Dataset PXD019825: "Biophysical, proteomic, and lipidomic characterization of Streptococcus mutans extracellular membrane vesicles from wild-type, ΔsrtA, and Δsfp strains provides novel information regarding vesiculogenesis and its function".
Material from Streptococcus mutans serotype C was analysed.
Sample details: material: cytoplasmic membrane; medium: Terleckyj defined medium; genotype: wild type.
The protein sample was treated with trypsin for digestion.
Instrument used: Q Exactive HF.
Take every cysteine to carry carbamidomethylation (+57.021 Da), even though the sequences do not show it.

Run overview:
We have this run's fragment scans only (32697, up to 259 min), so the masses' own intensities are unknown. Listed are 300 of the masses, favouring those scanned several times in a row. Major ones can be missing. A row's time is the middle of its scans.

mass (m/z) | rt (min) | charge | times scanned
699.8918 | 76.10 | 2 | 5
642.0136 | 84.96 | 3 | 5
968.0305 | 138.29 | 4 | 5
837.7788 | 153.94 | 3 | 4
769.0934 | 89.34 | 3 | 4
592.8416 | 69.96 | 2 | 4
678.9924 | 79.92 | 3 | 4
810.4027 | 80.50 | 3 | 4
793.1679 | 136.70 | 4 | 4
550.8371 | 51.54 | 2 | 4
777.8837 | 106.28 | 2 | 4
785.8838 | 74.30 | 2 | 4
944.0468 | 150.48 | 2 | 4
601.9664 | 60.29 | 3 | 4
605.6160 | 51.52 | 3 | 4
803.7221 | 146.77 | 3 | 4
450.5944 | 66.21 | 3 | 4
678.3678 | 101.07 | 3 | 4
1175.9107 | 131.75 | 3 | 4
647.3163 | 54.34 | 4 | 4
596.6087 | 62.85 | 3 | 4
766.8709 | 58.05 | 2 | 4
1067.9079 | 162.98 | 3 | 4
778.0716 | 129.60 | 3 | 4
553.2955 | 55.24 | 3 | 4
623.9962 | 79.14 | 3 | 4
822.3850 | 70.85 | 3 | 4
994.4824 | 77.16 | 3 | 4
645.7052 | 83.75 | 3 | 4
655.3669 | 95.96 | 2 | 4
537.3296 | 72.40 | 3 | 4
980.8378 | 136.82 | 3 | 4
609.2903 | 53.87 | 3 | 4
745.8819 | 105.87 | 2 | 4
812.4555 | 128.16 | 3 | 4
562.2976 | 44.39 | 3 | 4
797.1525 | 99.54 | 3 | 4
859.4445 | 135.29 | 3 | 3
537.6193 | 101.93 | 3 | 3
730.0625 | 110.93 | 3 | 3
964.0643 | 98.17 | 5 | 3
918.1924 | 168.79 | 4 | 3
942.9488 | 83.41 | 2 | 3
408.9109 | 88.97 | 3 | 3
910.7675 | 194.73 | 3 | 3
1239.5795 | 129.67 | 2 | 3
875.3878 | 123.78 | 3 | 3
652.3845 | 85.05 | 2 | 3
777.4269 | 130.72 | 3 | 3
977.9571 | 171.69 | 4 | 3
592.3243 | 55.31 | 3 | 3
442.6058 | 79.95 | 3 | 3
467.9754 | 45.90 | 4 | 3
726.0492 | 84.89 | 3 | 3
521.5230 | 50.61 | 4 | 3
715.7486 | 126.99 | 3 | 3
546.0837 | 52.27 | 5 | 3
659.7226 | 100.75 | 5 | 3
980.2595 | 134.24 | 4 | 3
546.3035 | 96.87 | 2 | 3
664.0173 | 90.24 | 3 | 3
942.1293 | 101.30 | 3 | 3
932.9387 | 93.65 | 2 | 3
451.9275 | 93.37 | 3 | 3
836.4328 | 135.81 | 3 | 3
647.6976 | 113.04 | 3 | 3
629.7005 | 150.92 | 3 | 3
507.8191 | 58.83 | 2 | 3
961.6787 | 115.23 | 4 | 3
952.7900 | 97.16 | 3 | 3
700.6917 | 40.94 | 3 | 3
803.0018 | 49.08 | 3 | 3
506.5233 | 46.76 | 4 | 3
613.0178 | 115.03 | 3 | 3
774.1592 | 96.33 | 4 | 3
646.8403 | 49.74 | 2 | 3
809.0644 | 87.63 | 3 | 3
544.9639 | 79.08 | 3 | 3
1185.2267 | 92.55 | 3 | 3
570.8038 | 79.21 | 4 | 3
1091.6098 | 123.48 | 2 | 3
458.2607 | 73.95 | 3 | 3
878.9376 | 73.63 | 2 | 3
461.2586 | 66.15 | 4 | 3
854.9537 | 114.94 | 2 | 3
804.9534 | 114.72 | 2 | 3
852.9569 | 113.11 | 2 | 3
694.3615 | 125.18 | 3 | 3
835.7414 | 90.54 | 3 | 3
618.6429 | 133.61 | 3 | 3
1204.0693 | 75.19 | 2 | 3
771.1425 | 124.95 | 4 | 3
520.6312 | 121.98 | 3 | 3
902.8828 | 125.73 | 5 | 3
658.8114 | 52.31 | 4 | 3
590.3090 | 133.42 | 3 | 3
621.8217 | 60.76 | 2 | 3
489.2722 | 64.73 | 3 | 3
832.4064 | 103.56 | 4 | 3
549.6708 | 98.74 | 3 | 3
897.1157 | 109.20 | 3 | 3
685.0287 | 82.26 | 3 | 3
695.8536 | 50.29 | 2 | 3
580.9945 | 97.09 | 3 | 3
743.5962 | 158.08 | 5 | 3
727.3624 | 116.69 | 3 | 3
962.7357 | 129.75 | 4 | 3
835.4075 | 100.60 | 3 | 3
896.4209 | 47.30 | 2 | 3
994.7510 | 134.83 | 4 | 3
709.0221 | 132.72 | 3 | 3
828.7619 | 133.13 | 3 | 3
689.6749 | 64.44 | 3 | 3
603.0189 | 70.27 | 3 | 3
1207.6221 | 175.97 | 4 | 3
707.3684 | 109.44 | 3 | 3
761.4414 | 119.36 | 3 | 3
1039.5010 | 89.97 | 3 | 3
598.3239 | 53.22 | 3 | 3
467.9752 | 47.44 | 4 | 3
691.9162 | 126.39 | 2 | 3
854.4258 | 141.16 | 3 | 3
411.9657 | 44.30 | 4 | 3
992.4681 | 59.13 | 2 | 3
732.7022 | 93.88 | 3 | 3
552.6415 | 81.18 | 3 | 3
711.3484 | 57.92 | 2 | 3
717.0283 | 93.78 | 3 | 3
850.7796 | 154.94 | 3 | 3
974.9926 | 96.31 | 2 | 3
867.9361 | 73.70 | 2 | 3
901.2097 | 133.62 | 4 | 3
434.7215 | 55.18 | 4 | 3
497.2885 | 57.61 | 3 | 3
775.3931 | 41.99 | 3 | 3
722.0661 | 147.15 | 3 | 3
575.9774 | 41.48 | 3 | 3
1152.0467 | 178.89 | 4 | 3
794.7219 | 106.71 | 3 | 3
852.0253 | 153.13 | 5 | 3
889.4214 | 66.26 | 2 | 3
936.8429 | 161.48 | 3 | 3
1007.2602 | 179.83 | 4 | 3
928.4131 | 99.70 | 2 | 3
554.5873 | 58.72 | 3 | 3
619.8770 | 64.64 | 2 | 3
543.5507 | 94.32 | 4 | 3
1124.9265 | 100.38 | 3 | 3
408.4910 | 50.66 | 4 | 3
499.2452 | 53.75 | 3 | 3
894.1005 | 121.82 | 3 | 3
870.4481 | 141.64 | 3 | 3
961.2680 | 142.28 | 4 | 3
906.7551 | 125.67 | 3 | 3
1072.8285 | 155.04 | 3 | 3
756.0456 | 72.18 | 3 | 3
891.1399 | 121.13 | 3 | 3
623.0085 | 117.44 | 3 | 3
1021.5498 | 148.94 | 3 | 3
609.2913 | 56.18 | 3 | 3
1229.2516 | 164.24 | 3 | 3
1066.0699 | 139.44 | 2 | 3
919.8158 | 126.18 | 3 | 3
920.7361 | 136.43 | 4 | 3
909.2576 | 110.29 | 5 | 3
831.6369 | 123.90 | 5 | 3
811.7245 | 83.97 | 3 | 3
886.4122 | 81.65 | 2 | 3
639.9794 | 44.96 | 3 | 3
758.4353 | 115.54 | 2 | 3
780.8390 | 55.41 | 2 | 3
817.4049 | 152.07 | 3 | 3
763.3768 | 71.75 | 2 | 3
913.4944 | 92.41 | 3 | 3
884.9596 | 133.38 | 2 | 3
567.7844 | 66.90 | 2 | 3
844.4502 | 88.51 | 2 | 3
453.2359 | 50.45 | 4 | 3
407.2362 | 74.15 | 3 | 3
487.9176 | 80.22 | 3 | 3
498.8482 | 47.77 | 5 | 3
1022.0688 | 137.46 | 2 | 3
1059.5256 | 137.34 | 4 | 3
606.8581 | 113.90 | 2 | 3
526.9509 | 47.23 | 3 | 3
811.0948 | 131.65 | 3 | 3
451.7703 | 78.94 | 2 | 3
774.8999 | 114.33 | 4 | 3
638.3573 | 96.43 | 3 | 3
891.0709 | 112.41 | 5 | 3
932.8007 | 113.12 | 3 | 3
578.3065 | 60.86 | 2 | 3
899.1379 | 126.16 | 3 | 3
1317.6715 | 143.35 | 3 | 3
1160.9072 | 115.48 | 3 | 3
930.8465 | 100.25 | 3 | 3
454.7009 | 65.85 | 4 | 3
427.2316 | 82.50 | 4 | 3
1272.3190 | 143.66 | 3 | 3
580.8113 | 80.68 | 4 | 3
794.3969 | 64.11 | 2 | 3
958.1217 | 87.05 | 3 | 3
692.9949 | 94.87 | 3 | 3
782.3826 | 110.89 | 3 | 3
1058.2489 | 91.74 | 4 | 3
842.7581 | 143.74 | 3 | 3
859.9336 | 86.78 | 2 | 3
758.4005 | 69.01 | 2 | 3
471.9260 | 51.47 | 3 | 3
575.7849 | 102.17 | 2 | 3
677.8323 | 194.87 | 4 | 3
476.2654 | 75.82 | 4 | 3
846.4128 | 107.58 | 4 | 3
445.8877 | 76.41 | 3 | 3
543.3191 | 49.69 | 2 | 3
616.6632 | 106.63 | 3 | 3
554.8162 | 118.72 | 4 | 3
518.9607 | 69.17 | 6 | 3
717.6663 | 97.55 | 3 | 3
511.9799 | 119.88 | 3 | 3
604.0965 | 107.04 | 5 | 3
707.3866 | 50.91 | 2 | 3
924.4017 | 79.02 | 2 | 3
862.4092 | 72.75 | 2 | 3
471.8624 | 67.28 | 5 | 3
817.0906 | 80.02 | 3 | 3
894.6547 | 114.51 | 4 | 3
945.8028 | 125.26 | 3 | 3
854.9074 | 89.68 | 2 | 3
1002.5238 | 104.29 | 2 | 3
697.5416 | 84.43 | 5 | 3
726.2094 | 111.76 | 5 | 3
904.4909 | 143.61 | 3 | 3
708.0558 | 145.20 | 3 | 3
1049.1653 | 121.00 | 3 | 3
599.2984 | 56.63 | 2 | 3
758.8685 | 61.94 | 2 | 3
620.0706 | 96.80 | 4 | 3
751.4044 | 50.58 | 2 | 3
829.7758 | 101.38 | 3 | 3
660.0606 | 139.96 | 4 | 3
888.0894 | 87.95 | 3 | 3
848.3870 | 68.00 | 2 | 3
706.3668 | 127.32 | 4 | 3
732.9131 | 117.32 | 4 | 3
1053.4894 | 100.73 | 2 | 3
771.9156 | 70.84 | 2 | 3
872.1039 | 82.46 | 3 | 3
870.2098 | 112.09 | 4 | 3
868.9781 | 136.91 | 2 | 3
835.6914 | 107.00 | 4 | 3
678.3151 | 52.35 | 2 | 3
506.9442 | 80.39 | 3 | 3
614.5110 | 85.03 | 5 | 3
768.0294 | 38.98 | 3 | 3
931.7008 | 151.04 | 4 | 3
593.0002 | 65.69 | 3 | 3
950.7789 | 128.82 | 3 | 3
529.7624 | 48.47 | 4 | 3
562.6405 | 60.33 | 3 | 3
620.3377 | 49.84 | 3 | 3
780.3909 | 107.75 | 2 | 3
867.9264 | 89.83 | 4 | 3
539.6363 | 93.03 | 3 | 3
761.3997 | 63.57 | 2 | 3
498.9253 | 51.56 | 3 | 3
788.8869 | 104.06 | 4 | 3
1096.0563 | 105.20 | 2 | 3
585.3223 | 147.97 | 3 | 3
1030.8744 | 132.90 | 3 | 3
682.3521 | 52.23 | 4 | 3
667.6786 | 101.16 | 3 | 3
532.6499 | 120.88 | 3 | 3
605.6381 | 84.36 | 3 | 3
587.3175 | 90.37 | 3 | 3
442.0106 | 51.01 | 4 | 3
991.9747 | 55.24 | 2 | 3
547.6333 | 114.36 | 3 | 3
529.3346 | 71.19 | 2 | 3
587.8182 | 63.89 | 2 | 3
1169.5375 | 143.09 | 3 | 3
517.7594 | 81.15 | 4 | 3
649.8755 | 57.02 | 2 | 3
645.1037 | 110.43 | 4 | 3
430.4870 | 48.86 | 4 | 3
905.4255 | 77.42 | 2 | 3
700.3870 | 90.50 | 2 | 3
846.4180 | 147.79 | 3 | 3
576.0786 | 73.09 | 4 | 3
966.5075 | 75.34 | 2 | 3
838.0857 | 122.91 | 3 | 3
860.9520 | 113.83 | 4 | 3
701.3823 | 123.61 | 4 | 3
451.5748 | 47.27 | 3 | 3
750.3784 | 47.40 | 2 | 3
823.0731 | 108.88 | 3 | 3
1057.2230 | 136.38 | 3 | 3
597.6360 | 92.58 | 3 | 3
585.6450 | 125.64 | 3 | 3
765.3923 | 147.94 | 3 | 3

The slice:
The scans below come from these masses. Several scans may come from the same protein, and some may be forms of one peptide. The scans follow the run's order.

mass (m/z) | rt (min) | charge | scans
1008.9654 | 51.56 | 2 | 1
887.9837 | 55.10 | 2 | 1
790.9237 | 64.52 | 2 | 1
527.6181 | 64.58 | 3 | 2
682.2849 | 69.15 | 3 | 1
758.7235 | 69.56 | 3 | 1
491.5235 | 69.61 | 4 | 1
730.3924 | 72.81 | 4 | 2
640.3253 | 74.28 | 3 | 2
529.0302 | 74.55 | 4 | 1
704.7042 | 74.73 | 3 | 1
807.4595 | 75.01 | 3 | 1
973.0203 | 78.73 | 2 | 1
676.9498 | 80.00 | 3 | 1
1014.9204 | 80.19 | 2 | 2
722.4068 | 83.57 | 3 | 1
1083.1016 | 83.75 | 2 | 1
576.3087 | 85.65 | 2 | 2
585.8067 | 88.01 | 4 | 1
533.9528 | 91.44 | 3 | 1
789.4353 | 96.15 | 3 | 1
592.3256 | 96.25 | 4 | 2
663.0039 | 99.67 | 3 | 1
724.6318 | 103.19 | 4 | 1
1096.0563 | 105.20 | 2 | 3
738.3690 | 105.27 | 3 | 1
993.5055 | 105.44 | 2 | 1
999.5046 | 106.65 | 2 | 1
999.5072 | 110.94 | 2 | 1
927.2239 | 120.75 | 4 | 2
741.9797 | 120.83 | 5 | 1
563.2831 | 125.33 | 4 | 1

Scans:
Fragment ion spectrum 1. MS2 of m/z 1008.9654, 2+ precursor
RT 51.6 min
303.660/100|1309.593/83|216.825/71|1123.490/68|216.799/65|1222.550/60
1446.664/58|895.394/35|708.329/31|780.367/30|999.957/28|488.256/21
Explained peaks: y4 at 488.26, y6 +YE at 780.37, y7 +D at 895.39, y9 +LD at 1123.49, y10 +V at 1222.55, y11 +S at 1309.59, y12 +H at 1446.66, b6 at 708.33, prec-18^2 at 999.96
Likeliest peptide: LEQEAHSVLDDYENQAR, fairly high

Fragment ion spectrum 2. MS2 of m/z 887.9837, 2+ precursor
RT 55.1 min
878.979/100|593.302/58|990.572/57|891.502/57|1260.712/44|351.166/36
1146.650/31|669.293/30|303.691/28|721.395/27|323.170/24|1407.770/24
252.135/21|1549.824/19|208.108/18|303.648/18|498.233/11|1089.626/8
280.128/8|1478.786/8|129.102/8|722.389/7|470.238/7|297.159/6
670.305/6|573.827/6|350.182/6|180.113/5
Explained peaks: y5 at 593.30, y6 +K at 721.40, y8 +GI at 891.50, y9 +V at 990.57, y10 +V at 1089.63, y11 +G at 1146.65, y11^2 at 573.83, y12 +N at 1260.71, y13 +F at 1407.77, y14 +A at 1478.79, y15 +A at 1549.82, b3 +QPA at 297.16, b2-18 at 208.11, b3-17 at 280.13, b4-18 at 350.18, b4-17 at 351.17, b5-17 at 498.23, b7-17 at 669.29, prec-18^2 at 878.98
Likeliest peptide: QPAAFNGVVGIKPTYGR, high

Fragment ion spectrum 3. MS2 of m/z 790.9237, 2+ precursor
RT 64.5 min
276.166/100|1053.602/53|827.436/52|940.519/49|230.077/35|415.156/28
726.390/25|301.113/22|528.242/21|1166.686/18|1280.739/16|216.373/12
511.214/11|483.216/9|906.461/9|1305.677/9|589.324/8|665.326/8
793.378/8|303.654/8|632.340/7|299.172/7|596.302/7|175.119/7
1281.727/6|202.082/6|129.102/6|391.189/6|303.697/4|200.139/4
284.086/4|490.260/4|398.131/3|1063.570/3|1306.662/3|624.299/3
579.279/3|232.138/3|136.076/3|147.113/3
Explained peaks: y1 +R at 175.12, y2 +T at 276.17, y3 +D at 391.19, y4 +V at 490.26, y5 +V at 589.32, y6 +H at 726.39, y7 +T at 827.44, y8 +L at 940.52, y9 +L at 1053.60, y10 +L at 1166.69, y11 +N at 1280.74, b2 +ND at 230.08, b3 +A at 301.11, b4 +N at 415.16, b5 +L at 528.24, b12 at 1305.68, b3-17 at 284.09, b4-17 at 398.13, b5-17 at 511.21, b6-17 at 624.30, a2 at 202.08, internal ANL at 299.17
Likeliest peptide: NDANLLLTHVVDTR, high

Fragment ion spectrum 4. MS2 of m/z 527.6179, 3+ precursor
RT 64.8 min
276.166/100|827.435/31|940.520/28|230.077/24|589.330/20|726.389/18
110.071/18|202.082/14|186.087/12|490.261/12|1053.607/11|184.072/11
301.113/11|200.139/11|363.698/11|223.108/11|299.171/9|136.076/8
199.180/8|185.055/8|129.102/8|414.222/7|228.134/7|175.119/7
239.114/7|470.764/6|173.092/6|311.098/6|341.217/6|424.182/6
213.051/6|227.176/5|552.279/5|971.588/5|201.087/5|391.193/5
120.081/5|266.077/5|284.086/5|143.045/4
The same neutral mass as scan 3, in a different charge state and at about the same time. Recurring here: that scan's y2, y3, y4, y5, y6, y7, y8 and y9.
Explained peaks: y1 +R at 175.12, y2 +T at 276.17, y3 +D at 391.19, y4 +V at 490.26, y5 +V at 589.33, y6 +H at 726.39, y6^2 at 363.70, y7 +T at 827.44, y7^2 at 414.22, y8 +L at 940.52, y8^2 at 470.76, y9 +L at 1053.61, b2 +ND at 230.08, b3 +A at 301.11, b2-17 at 213.05, b3-17 at 284.09, a2 at 202.08, internal AN at 186.09, internal LL-28 at 199.18, internal NL-28 at 200.14, internal LL at 227.18, internal NL at 228.13, internal TH at 239.11, internal ANL at 299.17, internal NLL at 341.22, imm(H) at 110.07
Likeliest peptide: NDANLLLTHVVDTR, high

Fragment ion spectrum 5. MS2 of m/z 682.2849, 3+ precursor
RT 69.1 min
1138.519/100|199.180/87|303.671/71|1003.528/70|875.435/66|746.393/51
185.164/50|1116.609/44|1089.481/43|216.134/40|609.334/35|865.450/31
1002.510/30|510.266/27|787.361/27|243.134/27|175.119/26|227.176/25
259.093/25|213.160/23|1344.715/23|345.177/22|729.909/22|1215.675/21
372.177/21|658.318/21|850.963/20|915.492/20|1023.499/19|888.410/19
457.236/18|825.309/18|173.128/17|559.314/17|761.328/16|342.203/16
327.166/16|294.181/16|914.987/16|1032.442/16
Explained peaks: y2 +FK at 294.18, y5 +NSY at 658.32, y6 +E at 787.36, y7 +T at 888.41, y10 +GGS at 1089.48, b7 at 825.31
Likeliest peptide: TNM(ox)DEFAMGGSTENSYFK, fairly high
Looks chimeric with: SKEEILEVIKEHVTYAR (3+, m/z 682.04): y1 at 175.12, b2 at 216.13, b3 at 345.18, y4 at 510.27, y5 at 609.33, y6 at 746.39, y7 at 875.44, y8 at 1003.53, y9 at 1116.61, y10 at 1215.68

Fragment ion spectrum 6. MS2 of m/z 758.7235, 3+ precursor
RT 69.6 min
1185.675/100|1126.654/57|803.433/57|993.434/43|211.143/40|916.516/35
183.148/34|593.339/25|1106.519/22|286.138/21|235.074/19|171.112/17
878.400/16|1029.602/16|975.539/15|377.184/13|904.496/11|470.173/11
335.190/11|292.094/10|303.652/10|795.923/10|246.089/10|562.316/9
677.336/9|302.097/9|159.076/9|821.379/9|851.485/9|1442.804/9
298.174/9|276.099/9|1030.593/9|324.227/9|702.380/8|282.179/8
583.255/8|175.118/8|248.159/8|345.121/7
Explained peaks: y2 +TK at 248.16, y3 +S at 335.19, y5 +NI at 562.32, y6 +D at 677.34, y8 +VK at 904.50, y9 +A at 975.54, y11 +PL at 1185.68, y11^2 at 593.34, y14 +SGI at 1442.80, b2 +GI at 171.11, b3 +D at 286.14, internal PLA at 282.18, internal M(ox)SG at 292.09, internal DAD at 302.10, internal IPL at 324.23
Likeliest peptide: GIDADNVM(ox)SGIPLAVKDNISTK, fairly high
Looks chimeric with: SGMNPLITNSLVNR (2+, m/z 758.40): y1 at 175.12, b3 at 276.10, y6 at 702.38, y7 at 803.43, y8 at 916.52, y9 at 1029.60, y10 at 1126.65

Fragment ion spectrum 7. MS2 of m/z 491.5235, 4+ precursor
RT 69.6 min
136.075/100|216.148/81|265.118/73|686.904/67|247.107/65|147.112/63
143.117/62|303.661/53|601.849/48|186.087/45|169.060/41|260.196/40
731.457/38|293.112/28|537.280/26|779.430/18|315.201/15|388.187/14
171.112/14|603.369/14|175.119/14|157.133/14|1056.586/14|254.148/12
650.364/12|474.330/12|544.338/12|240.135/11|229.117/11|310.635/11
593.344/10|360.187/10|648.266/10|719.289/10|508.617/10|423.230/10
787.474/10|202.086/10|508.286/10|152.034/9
Explained peaks: y1 +K at 147.11, y2 +L at 260.20, y4 +TI at 474.33, y5 +E at 603.37, y6 +K at 731.46, y9^2 +EKV at 544.34, y10^2 +D at 601.85, y12^2 +GI at 686.90, b2 +EY at 293.11, y10-17^2 at 593.34, b3-18 at 388.19, a2 at 265.12, internal IG-28 at 143.12, internal IG at 171.11, internal GQ at 186.09, internal ID at 229.12, imm(Y) at 136.08
Likeliest peptide: EYIGQGIDEKVKETILK, high

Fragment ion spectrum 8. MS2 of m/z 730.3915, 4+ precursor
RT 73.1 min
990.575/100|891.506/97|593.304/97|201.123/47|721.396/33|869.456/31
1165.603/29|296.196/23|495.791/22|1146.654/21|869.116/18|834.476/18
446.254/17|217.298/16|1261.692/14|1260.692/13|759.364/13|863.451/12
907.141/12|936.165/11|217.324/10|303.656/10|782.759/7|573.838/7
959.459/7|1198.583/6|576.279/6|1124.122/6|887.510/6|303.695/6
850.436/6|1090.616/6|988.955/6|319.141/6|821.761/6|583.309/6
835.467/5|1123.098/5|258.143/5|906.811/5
Against scan 2, this peptide measures about 1143.58 Da heavier. Shared peaks include scan 2's y5, y6, y8, y9, y11, y11^2 and y12.
Explained peaks: y5 at 593.30, y6 +K at 721.40, y7 +I at 834.48, y8 +G at 891.51, y8^2 at 446.25, y9 +V at 990.58, y9^2 at 495.79, y11 +GV at 1146.65, y11^2 at 573.84, y12 +N at 1260.69, y22^2 at 1123.10, y23^3 +T at 782.76, y26^3 +GSD at 869.12, y27^3 +L at 906.81, b2 +LS at 201.12, y5-17 at 576.28, b3-18 at 296.20, internal SLG at 258.14, internal FNG at 319.14, y26^3 isotope at 869.46, y27^3 isotope at 907.14, y12 isotope at 1261.69
Likeliest peptide: LSLGSDTGGSIRQPAAFNGVVGIKPTYGR, fairly high

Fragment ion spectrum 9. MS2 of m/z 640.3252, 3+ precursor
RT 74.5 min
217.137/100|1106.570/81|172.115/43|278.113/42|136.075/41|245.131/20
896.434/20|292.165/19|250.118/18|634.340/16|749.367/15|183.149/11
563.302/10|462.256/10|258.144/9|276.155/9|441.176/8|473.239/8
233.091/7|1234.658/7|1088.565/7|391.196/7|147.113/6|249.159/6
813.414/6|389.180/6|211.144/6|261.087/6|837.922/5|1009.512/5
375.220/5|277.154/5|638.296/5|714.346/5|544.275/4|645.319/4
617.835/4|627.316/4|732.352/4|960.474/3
Explained peaks: y1 +K at 147.11, y2 +E at 276.16, y3 +V at 375.22, y4 +S at 462.26, y5 +T at 563.30, y6 +A at 634.34, y7 +D at 749.37, y8 +F at 896.43, y9 +I at 1009.51, y10 +P at 1106.57, y11 +K at 1234.66, y11^2 at 617.84, y14^2 +YNY at 837.92, b2 +ML at 245.13, y2-18 at 258.14, y10-18 at 1088.57, a2 at 217.14, internal PI-28 at 183.15, internal PI at 211.14, internal LY-28 at 249.16, internal YN-28 at 250.12, internal LY at 277.15, internal YN at 278.11, internal YK at 292.17, internal LYN at 391.20, internal YNY at 441.18, internal PIFD at 473.24, internal PIFDA at 544.28, internal PIFDAT at 645.32, imm(Y) at 136.08
Likeliest peptide: MLYNYKPIFDATSVEK, high

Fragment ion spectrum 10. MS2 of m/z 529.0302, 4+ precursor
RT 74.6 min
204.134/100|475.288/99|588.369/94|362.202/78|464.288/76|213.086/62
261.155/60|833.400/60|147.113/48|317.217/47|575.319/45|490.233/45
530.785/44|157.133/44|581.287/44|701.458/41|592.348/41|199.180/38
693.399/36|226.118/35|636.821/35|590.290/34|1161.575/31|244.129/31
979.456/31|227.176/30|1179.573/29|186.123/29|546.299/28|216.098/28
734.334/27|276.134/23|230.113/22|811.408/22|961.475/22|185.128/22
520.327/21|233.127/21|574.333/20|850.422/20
Explained peaks: y1 +K at 147.11, y2 +G at 204.13, y3 +I at 317.22, y4 +F at 464.29, y5 +Q at 592.35, y6 +T at 693.40, b2 +KD at 244.13, b7 at 734.33, b8 +V at 833.40, b10^2 +KV at 530.79, b12^2 +PD at 636.82, y2-18 at 186.12, y5-17 at 575.32, b2-18 at 226.12
Likeliest peptide: KDSTSSQVKVPDFTQFIGK at M+1, high

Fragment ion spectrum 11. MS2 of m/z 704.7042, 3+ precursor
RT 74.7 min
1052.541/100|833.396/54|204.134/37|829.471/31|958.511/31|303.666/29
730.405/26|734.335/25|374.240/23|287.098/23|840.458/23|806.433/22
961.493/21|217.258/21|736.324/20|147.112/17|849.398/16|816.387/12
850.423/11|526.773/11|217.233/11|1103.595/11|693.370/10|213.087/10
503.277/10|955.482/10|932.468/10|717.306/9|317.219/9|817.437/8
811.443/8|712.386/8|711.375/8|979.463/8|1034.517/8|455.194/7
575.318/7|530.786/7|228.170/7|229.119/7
Explained peaks: y1 +K at 147.11, y2 +G at 204.13, y3 +I at 317.22, y7 at 840.46, y8 +D at 955.48, y9 +P at 1052.54, y9^2 at 526.77, b7 at 734.34, b8 +V at 833.40, b9 +K at 961.49, b10^2 +V at 530.79, y5-17 at 575.32, y9-18 at 1034.52, b7-17 at 717.31, b8-17 at 816.39, internal PD at 213.09, internal VK at 228.17, internal PDFTQF at 736.32
Likeliest peptide: KDSTSSQVKVPDFTQFIGK, high

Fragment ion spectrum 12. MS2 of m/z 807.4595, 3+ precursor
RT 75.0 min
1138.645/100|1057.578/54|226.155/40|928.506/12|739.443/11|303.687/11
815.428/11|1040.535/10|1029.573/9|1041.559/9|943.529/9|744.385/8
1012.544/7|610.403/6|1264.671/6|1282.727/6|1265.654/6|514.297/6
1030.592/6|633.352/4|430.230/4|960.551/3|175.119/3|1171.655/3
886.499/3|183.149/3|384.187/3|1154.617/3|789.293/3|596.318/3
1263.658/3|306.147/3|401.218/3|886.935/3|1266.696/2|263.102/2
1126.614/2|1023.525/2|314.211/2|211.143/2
Explained peaks: y1 +R at 175.12, y3 +PE at 401.22, y4 +I at 514.30, y6 +TE at 744.39, y7 +A at 815.43, y8 +L at 928.51, y10 +PL at 1138.65, b5 at 610.40, b6 +E at 739.44, b8 +FG at 943.53, b9 +N at 1057.58, b10 +P at 1154.62, b11 +K at 1282.73, y3-17 at 384.19, b11-17^2 at 633.35, internal PL-28 at 183.15, internal PL at 211.14, internal PK at 226.16
Likeliest peptide: VRQIIEFGNPKPLLATEIPER, high

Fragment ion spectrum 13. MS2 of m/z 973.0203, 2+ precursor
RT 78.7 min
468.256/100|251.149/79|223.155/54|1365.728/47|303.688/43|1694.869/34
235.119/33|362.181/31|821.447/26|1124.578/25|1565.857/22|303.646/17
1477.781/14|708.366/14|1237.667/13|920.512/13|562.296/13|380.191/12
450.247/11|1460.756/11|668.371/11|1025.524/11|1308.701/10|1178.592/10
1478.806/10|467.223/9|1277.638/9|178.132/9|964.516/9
Explained peaks: y4 at 468.26, y6 +SL at 668.37, y9 +EEV at 1025.52, y10 +V at 1124.58, y11 +I at 1237.67, y12 +A at 1308.70, y13 +G at 1365.73, y14 +L at 1478.81, y15 +S at 1565.86, y16 +E at 1694.87, b2 +HL at 251.15, b3 +E at 380.19, b4 +S at 467.22, b7 +LGA at 708.37, b8 +I at 821.45, b9 +V at 920.51, b11 +EE at 1178.59, b14 +VSL at 1477.78, y4-18 at 450.25, b3-18 at 362.18, b5-18 at 562.30, a2 at 223.16, prec-17^2 at 964.52, internal PH at 235.12
Likeliest peptide: HLESLGAIVEEVSLPHSK, high

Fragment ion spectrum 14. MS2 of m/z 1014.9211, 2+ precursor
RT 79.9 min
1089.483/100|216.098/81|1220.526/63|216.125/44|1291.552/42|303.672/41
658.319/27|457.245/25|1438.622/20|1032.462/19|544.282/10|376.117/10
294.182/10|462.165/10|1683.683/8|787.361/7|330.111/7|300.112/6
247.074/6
Against scan 5, the neutral mass is about 16.01 Da lighter. Recurring here: that scan's y2, y5, y6 and y10.
Explained peaks: y2 +FK at 294.18, y3 +Y at 457.25, y4 +S at 544.28, y5 +N at 658.32, y6 +E at 787.36, y9 +GST at 1032.46, y10 +G at 1089.48, y11 +M at 1220.53, y12 +A at 1291.55, y13 +F at 1438.62, b2 +TN at 216.10, b4 +MD at 462.17, b3-17 at 330.11, internal MD at 247.07, internal MDE at 376.12
Likeliest peptide: TNMDEFAMGGSTENSYFK, high

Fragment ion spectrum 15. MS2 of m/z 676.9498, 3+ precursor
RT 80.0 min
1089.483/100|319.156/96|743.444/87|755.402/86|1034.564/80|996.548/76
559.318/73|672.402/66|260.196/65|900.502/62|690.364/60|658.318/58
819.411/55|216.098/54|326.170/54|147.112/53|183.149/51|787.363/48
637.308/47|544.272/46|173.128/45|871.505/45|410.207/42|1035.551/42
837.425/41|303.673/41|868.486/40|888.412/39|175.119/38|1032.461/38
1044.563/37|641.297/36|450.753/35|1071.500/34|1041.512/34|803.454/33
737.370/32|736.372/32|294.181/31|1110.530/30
Same neutral mass as scan 14, in a different charge state and at about the same time. Recurring here: that scan's b2, y2, y4, y5, y6, y9 and y10.
Explained peaks: y1 +K at 147.11, y2 +F at 294.18, y4 +SY at 544.27, y5 +N at 658.32, y6 +E at 787.36, y7 +T at 888.41, y9 +GS at 1032.46, y10 +G at 1089.48, b2 +TN at 216.10, y5-17 at 641.30
Likeliest peptide: TNMDEFAMGGSTENSYFK, high

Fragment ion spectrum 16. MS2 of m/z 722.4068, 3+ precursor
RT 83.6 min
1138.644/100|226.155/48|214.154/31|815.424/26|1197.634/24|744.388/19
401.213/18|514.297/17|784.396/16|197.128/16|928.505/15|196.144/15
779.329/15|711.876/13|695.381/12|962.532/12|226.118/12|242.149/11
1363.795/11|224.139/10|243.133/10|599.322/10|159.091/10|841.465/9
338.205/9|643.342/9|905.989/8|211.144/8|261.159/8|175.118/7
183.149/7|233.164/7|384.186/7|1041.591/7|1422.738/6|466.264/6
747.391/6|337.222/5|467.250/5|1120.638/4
Compared with scan 12, this peptide measures about 255.16 Da lighter. Shared peaks include scan 12's y1, y3, y4, y6, y7, y8 and y10.
Explained peaks: y1 +R at 175.12, y3 +PE at 401.21, y4 +I at 514.30, y5 +E at 643.34, y6 +T at 744.39, y7 +A at 815.42, y8 +L at 928.51, y9 +L at 1041.59, y10 +P at 1138.64, y12 +PK at 1363.80, y15^2 +FGN at 841.47, y16^2 +E at 905.99, y17^2 +I at 962.53, b2 +QI at 242.15, y3-17 at 384.19, y10-18 at 1120.64, b2-18 at 224.14, b3-18 at 337.22, b3-17 at 338.21, b4-18 at 466.26, b4-17 at 467.25, b7-18 at 784.40, a2 at 214.15, internal PL-28 at 183.15, internal PL at 211.14, internal PK at 226.16, internal IE at 243.13
Likeliest peptide: QIIEFGNPKPLLATEIPER, high
Looks chimeric with: FQSEWTGLAIFLAPQPNYKPHKGEK (4+, m/z 722.38): y6 at 695.38, b6 at 779.33, y10 at 1197.63, y12 at 1422.74

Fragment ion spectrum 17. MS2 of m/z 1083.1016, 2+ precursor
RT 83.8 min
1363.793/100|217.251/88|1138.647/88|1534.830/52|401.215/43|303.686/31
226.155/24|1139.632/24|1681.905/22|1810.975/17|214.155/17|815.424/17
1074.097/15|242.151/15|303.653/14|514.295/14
The same neutral mass as scan 16, in a different charge state and at about the same time. Recurring here: scan 16's b2, y3, y4, y7, y10 and y12.
Explained peaks: y3 +PER at 401.22, y4 +I at 514.30, y7 +ATE at 815.42, y10 +PLL at 1138.65, y12 +PK at 1363.79, y14 +GN at 1534.83, y15 +F at 1681.91, y16 +E at 1810.98, b2 +QI at 242.15, a2 at 214.16, prec-18^2 at 1074.10, internal PK at 226.16
Likeliest peptide: QIIEFGNPKPLLATEIPER, high

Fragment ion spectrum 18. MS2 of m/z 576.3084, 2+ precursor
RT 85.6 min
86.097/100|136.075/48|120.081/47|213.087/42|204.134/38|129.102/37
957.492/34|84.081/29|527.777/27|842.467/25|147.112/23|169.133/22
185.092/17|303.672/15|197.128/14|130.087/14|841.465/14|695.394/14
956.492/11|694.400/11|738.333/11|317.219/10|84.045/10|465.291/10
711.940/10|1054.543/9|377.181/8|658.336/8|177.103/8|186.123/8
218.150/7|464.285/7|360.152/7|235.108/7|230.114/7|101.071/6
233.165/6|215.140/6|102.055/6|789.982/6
Compared with scan 11, the neutral mass is about 960.49 Da lighter. Shared peaks include scan 11's y1, y2 and y3.
Explained peaks: y1 +K at 147.11, y2 +G at 204.13, y3 +I at 317.22, y4 +F at 464.29, b2 +VP at 197.13, y1-18 at 129.10, y1-17 at 130.09, y2-18 at 186.12, a2 at 169.13, internal PDF at 360.15, internal FTQ at 377.18, imm(Q-17) at 84.05, imm(K-17) at 84.08, imm(L/I) at 86.10, imm(Q) at 101.07, imm(F) at 120.08
Likeliest peptide: VPDFTQFIGK, high

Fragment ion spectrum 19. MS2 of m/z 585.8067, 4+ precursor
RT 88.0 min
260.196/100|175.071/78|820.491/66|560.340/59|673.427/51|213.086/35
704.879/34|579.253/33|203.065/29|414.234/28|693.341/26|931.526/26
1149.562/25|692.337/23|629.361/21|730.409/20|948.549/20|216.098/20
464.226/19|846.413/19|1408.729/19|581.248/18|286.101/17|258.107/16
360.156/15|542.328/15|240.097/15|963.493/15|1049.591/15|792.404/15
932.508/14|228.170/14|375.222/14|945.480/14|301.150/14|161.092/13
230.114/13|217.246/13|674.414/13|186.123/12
Explained peaks: y2 +IK at 260.20, y3 +D at 375.22, y5 +GK at 560.34, y6 +I at 673.43, y7 +F at 820.49, y8 +Q at 948.55, y9 +T at 1049.59, y12 +PDF at 1408.73, y12^2 at 704.88, b2 +DS at 203.07, y5-18 at 542.33, y8-17 at 931.53, b3-18 at 286.10, a2 at 175.07, internal GK at 186.12, internal PD at 213.09, internal SQ at 216.10, internal VK at 228.17, internal TQ at 230.11, internal GKD at 301.15, internal PDF at 360.16, internal IGKD at 414.23
Likeliest peptide: DSTSSQVKVPDFTQFIGKDIK, fairly high

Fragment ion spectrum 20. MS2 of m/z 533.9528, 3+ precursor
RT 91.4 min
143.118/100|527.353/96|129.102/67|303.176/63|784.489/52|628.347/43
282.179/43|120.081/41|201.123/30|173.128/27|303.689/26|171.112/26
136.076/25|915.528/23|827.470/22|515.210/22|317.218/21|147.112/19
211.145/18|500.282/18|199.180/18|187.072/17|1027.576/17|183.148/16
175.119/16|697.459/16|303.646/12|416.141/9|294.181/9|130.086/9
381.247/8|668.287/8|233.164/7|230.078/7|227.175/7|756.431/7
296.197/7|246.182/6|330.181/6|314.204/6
Explained peaks: y1 +K at 147.11, y2 +V at 246.18, y3 +A at 317.22, y5 +PL at 527.35, y7 +GI at 697.46, y8 +S at 784.49, y9 +M at 915.53, b2 +GI at 171.11, y1-18 at 129.10, y1-17 at 130.09, b7-17 at 668.29, a2 at 143.12, internal PLA at 282.18, internal GIPL at 381.25, internal DADN at 416.14
Likeliest peptide: GIDADNVMSGIPLAVK, high

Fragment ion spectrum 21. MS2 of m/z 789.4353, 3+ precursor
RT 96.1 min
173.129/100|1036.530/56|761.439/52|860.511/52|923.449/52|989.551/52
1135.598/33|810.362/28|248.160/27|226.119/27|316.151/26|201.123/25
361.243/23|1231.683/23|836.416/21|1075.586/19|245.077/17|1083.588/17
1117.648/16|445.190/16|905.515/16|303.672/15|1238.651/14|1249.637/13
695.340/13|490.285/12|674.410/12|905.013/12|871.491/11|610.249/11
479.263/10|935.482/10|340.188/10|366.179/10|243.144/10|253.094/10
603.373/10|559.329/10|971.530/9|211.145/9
Explained peaks: y2 +TK at 248.16, y3 +L at 361.24, y4 +E at 490.29, y5 +L at 603.37, y6 +A at 674.41, y7 +S at 761.44, y8 +V at 860.51, y9 +E at 989.55, y10 +K at 1117.65, y10^2 at 559.33, y11 +N at 1231.68, y16^2 at 905.01, y19^2 +DEL at 1083.59, b2 +SI at 201.12, b3 +D at 316.15, b4 +E at 445.19, b6 +LH at 695.34, b7 +D at 810.36, b8 +L at 923.45, b9 +L at 1036.53, b10 +V at 1135.60, b11 +N at 1249.64, y9-18 at 971.53, a2 at 173.13, internal NK at 243.14, internal DE at 245.08, internal HD at 253.09, internal LHD at 366.18, internal LHDL at 479.26, y16^2 isotope at 905.52
Likeliest peptide: SIDELHDLLVNKEVSALELTK, high

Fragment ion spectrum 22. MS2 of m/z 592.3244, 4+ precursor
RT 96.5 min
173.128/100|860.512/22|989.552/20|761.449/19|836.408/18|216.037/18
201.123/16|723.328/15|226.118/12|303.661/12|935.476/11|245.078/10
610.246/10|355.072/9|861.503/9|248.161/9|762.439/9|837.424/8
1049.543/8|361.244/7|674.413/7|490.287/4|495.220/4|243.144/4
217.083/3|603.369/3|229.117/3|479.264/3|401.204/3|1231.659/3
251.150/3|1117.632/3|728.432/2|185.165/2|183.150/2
Same neutral mass as scan 21, at another charge and at about the same time. The peaks in common include scan 21's y3, y4, y5, y6, y7, y8, y9 and y10.
Explained peaks: y2 +TK at 248.16, y3 +L at 361.24, y4 +E at 490.29, y5 +L at 603.37, y6 +A at 674.41, y7 +S at 761.45, y8 +V at 860.51, y9 +E at 989.55, y10 +K at 1117.63, b2 +SI at 201.12, a2 at 173.13, internal DE-28 at 217.08, internal ID at 229.12, internal NK at 243.14, internal DE at 245.08, internal LH at 251.15, internal SALE at 401.20, internal LHDL at 479.26, internal DELH at 495.22
Likeliest peptide: SIDELHDLLVNKEVSALELTK, high

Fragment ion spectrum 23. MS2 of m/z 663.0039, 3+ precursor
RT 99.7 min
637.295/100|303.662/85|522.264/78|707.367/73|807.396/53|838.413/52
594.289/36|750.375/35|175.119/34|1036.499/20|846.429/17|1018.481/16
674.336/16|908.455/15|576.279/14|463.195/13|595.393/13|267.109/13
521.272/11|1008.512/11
Explained peaks: y1 +R at 175.12, y4 +AFE at 522.26, y5 +N(deam) at 637.30, y6 +L at 750.38, y7 +G at 807.40, y8 +T at 908.46, y10 +GA at 1036.50, b2 +EH at 267.11, b5 +VDL at 594.29, b6 +I at 707.37, b7 +M at 838.41, b9 +LG at 1008.51, y10-18 at 1018.48, b4-18 at 463.20, b5-18 at 576.28
Likeliest peptide: EHVDLIMLGATGLN(deam)AFER, high

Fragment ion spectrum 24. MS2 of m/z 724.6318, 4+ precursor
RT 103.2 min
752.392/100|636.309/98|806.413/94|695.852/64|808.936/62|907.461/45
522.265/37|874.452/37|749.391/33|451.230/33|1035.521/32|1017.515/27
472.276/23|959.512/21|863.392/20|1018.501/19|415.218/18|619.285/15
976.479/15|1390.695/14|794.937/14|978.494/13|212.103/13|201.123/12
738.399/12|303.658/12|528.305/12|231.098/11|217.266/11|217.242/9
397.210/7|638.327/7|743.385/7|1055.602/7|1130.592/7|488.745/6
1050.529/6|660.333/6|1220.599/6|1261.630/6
Explained peaks: y3 +FER at 451.23, y4 +A at 522.27, y5 +N at 636.31, y6 +L at 749.39, y7 +G at 806.41, y8 +T at 907.46, y9 +A at 978.49, y10 +G at 1035.52, b4 at 415.22, b5 +I at 528.31, b12 at 1390.70, b12^2 at 695.85, b13^2 +L at 752.39, b14^2 +I at 808.94, b15^2 +M at 874.45, b17^2 +LG at 959.51, b21^2 at 1130.59, y5-17 at 619.29, y10-18 at 1017.52, y10-17 at 1018.50, y12-18 at 1261.63, b4-18 at 397.21, b13-18^2 at 743.39, internal TE at 231.10
Likeliest peptide: LATEIPEREHVDLIMLGATGLNAFER, high

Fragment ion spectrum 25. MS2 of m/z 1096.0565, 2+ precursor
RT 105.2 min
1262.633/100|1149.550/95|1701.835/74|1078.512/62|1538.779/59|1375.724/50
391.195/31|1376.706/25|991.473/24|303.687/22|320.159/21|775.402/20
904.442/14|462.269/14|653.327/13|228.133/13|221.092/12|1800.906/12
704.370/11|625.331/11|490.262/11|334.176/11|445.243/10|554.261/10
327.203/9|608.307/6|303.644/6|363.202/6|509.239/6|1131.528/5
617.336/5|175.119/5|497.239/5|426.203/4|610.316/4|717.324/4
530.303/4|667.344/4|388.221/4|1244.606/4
Explained peaks: y1 +R at 175.12, y4 +NLQ at 530.30, y5 +S at 617.34, y6 +S at 704.37, y7 +A at 775.40, y8 +E at 904.44, y9 +S at 991.47, y10 +S at 1078.51, y11 +A at 1149.55, y12 +I at 1262.63, y13 +I at 1375.72, y14 +Y at 1538.78, y15 +Y at 1701.84, y16 +V at 1800.91, b2 +YG at 221.09, b3 +V at 320.16, b4 +A at 391.20, b5 +V at 490.26, b6 +Y at 653.33, y11-18 at 1131.53, y12-18 at 1244.61, a4 at 363.20, a5 at 462.27, a6 at 625.33, internal NL at 228.13, internal GVAV at 327.20, internal AVY at 334.18, internal VYY at 426.20, internal AVYY at 497.24
Likeliest peptide: YGVAVYYIIASSEASSNLQR, high

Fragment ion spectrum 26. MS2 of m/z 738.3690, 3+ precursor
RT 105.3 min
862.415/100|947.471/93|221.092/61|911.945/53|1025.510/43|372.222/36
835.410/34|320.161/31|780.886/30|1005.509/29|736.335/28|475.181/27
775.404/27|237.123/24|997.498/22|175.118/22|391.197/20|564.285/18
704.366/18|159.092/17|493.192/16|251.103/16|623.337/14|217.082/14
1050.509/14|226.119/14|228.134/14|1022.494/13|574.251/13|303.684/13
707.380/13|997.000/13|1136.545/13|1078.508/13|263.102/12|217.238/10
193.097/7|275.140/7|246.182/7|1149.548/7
Explained peaks: -
Likeliest peptide: no peptide assigned

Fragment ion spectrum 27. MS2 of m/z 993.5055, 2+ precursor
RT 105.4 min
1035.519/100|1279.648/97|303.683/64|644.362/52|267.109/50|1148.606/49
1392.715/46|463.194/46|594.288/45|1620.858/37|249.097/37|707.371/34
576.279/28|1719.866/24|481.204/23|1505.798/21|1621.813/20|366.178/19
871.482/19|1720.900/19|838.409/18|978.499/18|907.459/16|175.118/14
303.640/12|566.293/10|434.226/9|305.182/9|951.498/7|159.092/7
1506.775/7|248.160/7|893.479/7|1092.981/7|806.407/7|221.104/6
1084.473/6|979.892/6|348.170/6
Relative to scan 23, the neutral mass is about 0.99 Da lighter. Recurring here: that scan's b2, b5, b6, b7 and y1. Shifted by that mass: scan 23's y7 to 806.41, y8 to 907.46, y10 to 1035.52.
Explained peaks: y1 +R at 175.12, y7 at 806.41, y8 +T at 907.46, y9 +A at 978.50, y10 +G at 1035.52, y11 +L at 1148.61, y12 +M at 1279.65, y13 +I at 1392.72, y14 +L at 1505.80, y15 +D at 1620.86, b2 +EH at 267.11, b3 +V at 366.18, b4 +D at 481.20, b5 +L at 594.29, b6 +I at 707.37, b7 +M at 838.41, b8 +L at 951.50, y11-17^2 at 566.29, b2-18 at 249.10, b3-18 at 348.17, b4-18 at 463.19, b5-18 at 576.28
Likeliest peptide: EHVDLIMLGATGLNAFER, high

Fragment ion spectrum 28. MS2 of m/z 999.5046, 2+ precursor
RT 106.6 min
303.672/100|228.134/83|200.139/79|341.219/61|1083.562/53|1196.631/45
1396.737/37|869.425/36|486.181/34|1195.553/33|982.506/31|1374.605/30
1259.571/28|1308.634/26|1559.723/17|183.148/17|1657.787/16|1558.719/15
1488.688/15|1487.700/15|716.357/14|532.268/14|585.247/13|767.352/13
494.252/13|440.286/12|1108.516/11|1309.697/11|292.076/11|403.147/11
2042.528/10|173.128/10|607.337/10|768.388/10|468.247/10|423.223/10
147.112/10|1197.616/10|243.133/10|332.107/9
Explained peaks: y1 +K at 147.11, y3 +FE at 423.22, y4 +A at 494.25, y5 +L at 607.34, y11 at 1259.57, y12 +D at 1374.61, y13 +I at 1487.70, y14 +A at 1558.72, y15 +V at 1657.79, b2 +NI at 228.13, b3 +L at 341.22, b4 +V at 440.29, a2 at 200.14, y14 isotope at 1559.72
Likeliest peptide: NILVAIDGSYESELAFEK, high
Looks chimeric with: DSEATVSLLTITSNVAYSK (2+, m/z 1000.01): b3 at 332.11, b4 at 403.15, y4 at 468.25, y7 at 768.39, y10 at 1083.56

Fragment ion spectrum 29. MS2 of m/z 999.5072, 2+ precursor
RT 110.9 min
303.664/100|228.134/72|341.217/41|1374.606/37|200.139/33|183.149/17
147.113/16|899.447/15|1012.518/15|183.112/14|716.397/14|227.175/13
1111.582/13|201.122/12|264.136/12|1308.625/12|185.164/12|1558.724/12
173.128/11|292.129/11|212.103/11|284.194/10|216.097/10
The same precursor as scan 28, but 4 min later. The peaks in common include scan 28's b2, b3, y1, y12 and y14.
Explained peaks: y1 +K at 147.11, y12 at 1374.61, y14 +AI at 1558.72, b2 +NI at 228.13, b3 +L at 341.22, a2 at 200.14, internal IL at 227.18, internal LVA at 284.19
Likeliest peptide: NILVAIDGSYESELAFEK, fairly high

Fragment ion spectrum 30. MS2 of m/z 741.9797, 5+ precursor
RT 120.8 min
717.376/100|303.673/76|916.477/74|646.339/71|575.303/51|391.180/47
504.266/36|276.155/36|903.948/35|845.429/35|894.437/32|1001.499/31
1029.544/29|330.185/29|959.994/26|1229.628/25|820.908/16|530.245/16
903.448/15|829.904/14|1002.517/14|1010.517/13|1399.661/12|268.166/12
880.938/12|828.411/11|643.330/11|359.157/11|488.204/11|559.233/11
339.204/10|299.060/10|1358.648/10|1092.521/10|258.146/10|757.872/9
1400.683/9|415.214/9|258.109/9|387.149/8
Explained peaks: y2 +EK at 276.16, y3 +D at 391.18, y4 +I at 504.27, y5 +A at 575.30, y6 +A at 646.34, y7 +A at 717.38, y8 +Q at 845.43, y9 +A at 916.48, y10 +L at 1029.54, y12 +EA at 1229.63, y17^2 at 894.44, b4 at 415.21, b5 +D at 530.25, b6 +I at 643.33, b15^2 at 829.90, b16^2 +F at 903.45, b17^2 +I at 959.99, b18^2 +T at 1010.52, y2-18 at 258.15, y8-17 at 828.41, b3-18 at 268.17, b15-18^2 at 820.91, b18-18^2 at 1001.50, internal QE at 258.11, internal TQE at 359.16, internal QEE at 387.15
Likeliest peptide: ATLEDIKEREETVGSFITVTQEEALAQAAAIDEK, high

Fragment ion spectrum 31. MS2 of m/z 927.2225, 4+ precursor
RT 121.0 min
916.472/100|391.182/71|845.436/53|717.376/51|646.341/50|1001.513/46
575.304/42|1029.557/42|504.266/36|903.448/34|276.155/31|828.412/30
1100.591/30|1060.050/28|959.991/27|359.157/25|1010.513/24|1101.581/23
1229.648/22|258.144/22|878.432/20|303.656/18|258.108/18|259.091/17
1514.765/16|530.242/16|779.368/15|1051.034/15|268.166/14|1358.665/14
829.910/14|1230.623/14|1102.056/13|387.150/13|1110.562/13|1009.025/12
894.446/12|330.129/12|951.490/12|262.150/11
Same neutral mass as scan 30, in a different charge state and at about the same time. Shared peaks include that scan's y5, y6, y7, y8, y9, y10, y12 and y17^2.
Explained peaks: y2 +EK at 276.16, y3 +D at 391.18, y4 +I at 504.27, y5 +A at 575.30, y6 +A at 646.34, y7 +A at 717.38, y8 +Q at 845.44, y9 +A at 916.47, y10 +L at 1029.56, y11 +A at 1100.59, y12 +E at 1229.65, y13 +E at 1358.67, y17^2 at 894.45, b5 at 530.24, b13 at 1514.77, b15^2 +GS at 829.91, b16^2 +F at 903.45, b17^2 +I at 959.99, b18^2 +T at 1010.51, b19^2 +V at 1060.05, b20^2 +T at 1110.56, y2-18 at 258.14, y8-17 at 828.41, b3-18 at 268.17, b18-18^2 at 1001.51, b19-18^2 at 1051.03, b20-17^2 at 1102.06, internal QE at 258.11, internal EE at 259.09, internal EEA at 330.13, internal TQE at 359.16, internal QEE at 387.15
Likeliest peptide: ATLEDIKEREETVGSFITVTQEEALAQAAAIDEK, high

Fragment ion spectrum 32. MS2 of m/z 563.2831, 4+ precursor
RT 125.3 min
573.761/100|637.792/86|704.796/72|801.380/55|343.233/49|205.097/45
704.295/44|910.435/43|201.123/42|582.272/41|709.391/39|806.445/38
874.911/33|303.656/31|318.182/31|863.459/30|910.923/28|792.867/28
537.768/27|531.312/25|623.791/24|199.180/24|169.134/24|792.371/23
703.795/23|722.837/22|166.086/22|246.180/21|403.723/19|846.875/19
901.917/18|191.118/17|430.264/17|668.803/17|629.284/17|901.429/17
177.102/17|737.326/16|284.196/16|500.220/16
Explained peaks: y2 +VK at 246.18, y6 at 709.39, y7 +P at 806.45, y7^2 at 403.72, y8 +G at 863.46, y11^2 +D(ca)QI at 629.28, y15^2 at 801.38, y16^2 +F at 874.91, y17^2 +A at 910.44, b2 +FG at 205.10, b3 +L at 318.18, y15-18^2 at 792.37, y15-17^2 at 792.87, y17-18^2 at 901.43, y17-17^2 at 901.92, a2 at 177.10, internal GLI at 284.20
Likeliest peptide: FGLIAFGSSLDQIGPFSQTVK + a calcium ion in place of two protons (+37.947 Da) (site open), fairly high

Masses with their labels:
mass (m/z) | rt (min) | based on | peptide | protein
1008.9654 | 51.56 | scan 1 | LEQEAHSVLDDYENQAR | Universal stress protein (A0AAX1K329)
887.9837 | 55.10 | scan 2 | QPAAFNGVVGIKPTYGR | gatA
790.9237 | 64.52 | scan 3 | NDANLLLTHVVDTR | Universal stress protein (A0AAX1K329)
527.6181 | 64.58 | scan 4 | NDANLLLTHVVDTR | Universal stress protein (A0AAX1K329)
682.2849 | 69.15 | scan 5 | TNM(ox)DEFAMGGSTENSYFK | gatA
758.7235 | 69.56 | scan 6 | GIDADNVM(ox)SGIPLAVKDNISTK | gatA
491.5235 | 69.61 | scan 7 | EYIGQGIDEKVKETILK | gatA
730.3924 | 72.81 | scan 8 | LSLGSDTGGSIRQPAAFNGVVGIKPTYGR | gatA
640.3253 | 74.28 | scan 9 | MLYNYKPIFDATSVEK | gatA
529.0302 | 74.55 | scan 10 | KDSTSSQVKVPDFTQFIGK at M+1 | gatA
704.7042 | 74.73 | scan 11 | KDSTSSQVKVPDFTQFIGK | gatA
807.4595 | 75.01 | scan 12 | VRQIIEFGNPKPLLATEIPER | Universal stress protein (A0AAX1K329)
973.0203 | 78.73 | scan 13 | HLESLGAIVEEVSLPHSK | gatA
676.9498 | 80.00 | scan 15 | TNMDEFAMGGSTENSYFK | gatA
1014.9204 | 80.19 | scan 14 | TNMDEFAMGGSTENSYFK | gatA
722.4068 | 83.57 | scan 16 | QIIEFGNPKPLLATEIPER | Universal stress protein (A0AAX1K329)
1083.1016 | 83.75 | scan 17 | QIIEFGNPKPLLATEIPER | Universal stress protein (A0AAX1K329)
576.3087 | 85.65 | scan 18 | VPDFTQFIGK | gatA
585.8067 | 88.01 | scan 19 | DSTSSQVKVPDFTQFIGKDIK | gatA
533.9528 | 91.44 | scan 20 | GIDADNVMSGIPLAVK | gatA
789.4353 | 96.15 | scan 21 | SIDELHDLLVNKEVSALELTK | gatA
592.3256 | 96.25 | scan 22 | SIDELHDLLVNKEVSALELTK | gatA
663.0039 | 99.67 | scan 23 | EHVDLIMLGATGLN(deam)AFER | Universal stress protein (A0AAX1K329)
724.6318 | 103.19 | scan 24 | LATEIPEREHVDLIMLGATGLNAFER | Universal stress protein (A0AAX1K329)
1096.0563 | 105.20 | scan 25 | YGVAVYYIIASSEASSNLQR | gatA
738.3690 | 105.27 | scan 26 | not assigned | -
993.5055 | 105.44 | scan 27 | EHVDLIMLGATGLNAFER | Universal stress protein (A0AAX1K329)
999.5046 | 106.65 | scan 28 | NILVAIDGSYESELAFEK | Universal stress protein (A0AAX1K329)
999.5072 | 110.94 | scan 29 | NILVAIDGSYESELAFEK | Universal stress protein (A0AAX1K329)
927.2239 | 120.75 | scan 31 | ATLEDIKEREETVGSFITVTQEEALAQAAAIDEK | gatA
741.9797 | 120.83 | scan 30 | ATLEDIKEREETVGSFITVTQEEALAQAAAIDEK | gatA
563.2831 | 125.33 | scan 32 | FGLIAFGSSLDQIGPFSQTVK with a calcium ion in place of two protons (+37.947 Da) (unlocalised) | gatA

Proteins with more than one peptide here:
- Scans 1, 3, 4, 12, 16, 17, 23, 24, 27, 28 and 29: 7 peptides of Universal stress protein (IGS65_009305, A0AAX1K329). These scans cover residues 6-23, 31-44, 60-76 and 83-121 of its 149 residues.
- Scans 2, 5, 6, 7, 8, 9, 10, 11, 13, 14, 15, 18, 19, 20, 21, 22, 25, 30, 31 and 32: 15 peptides of Glutamyl-tRNA(Gln) amidotransferase subunit A (gatA, Q8DSG5). These scans cover residues 7-83, 93-108, 120-137, 167-195, 199-219, 234-255, 264-280 and 284-321 of its 488 residues.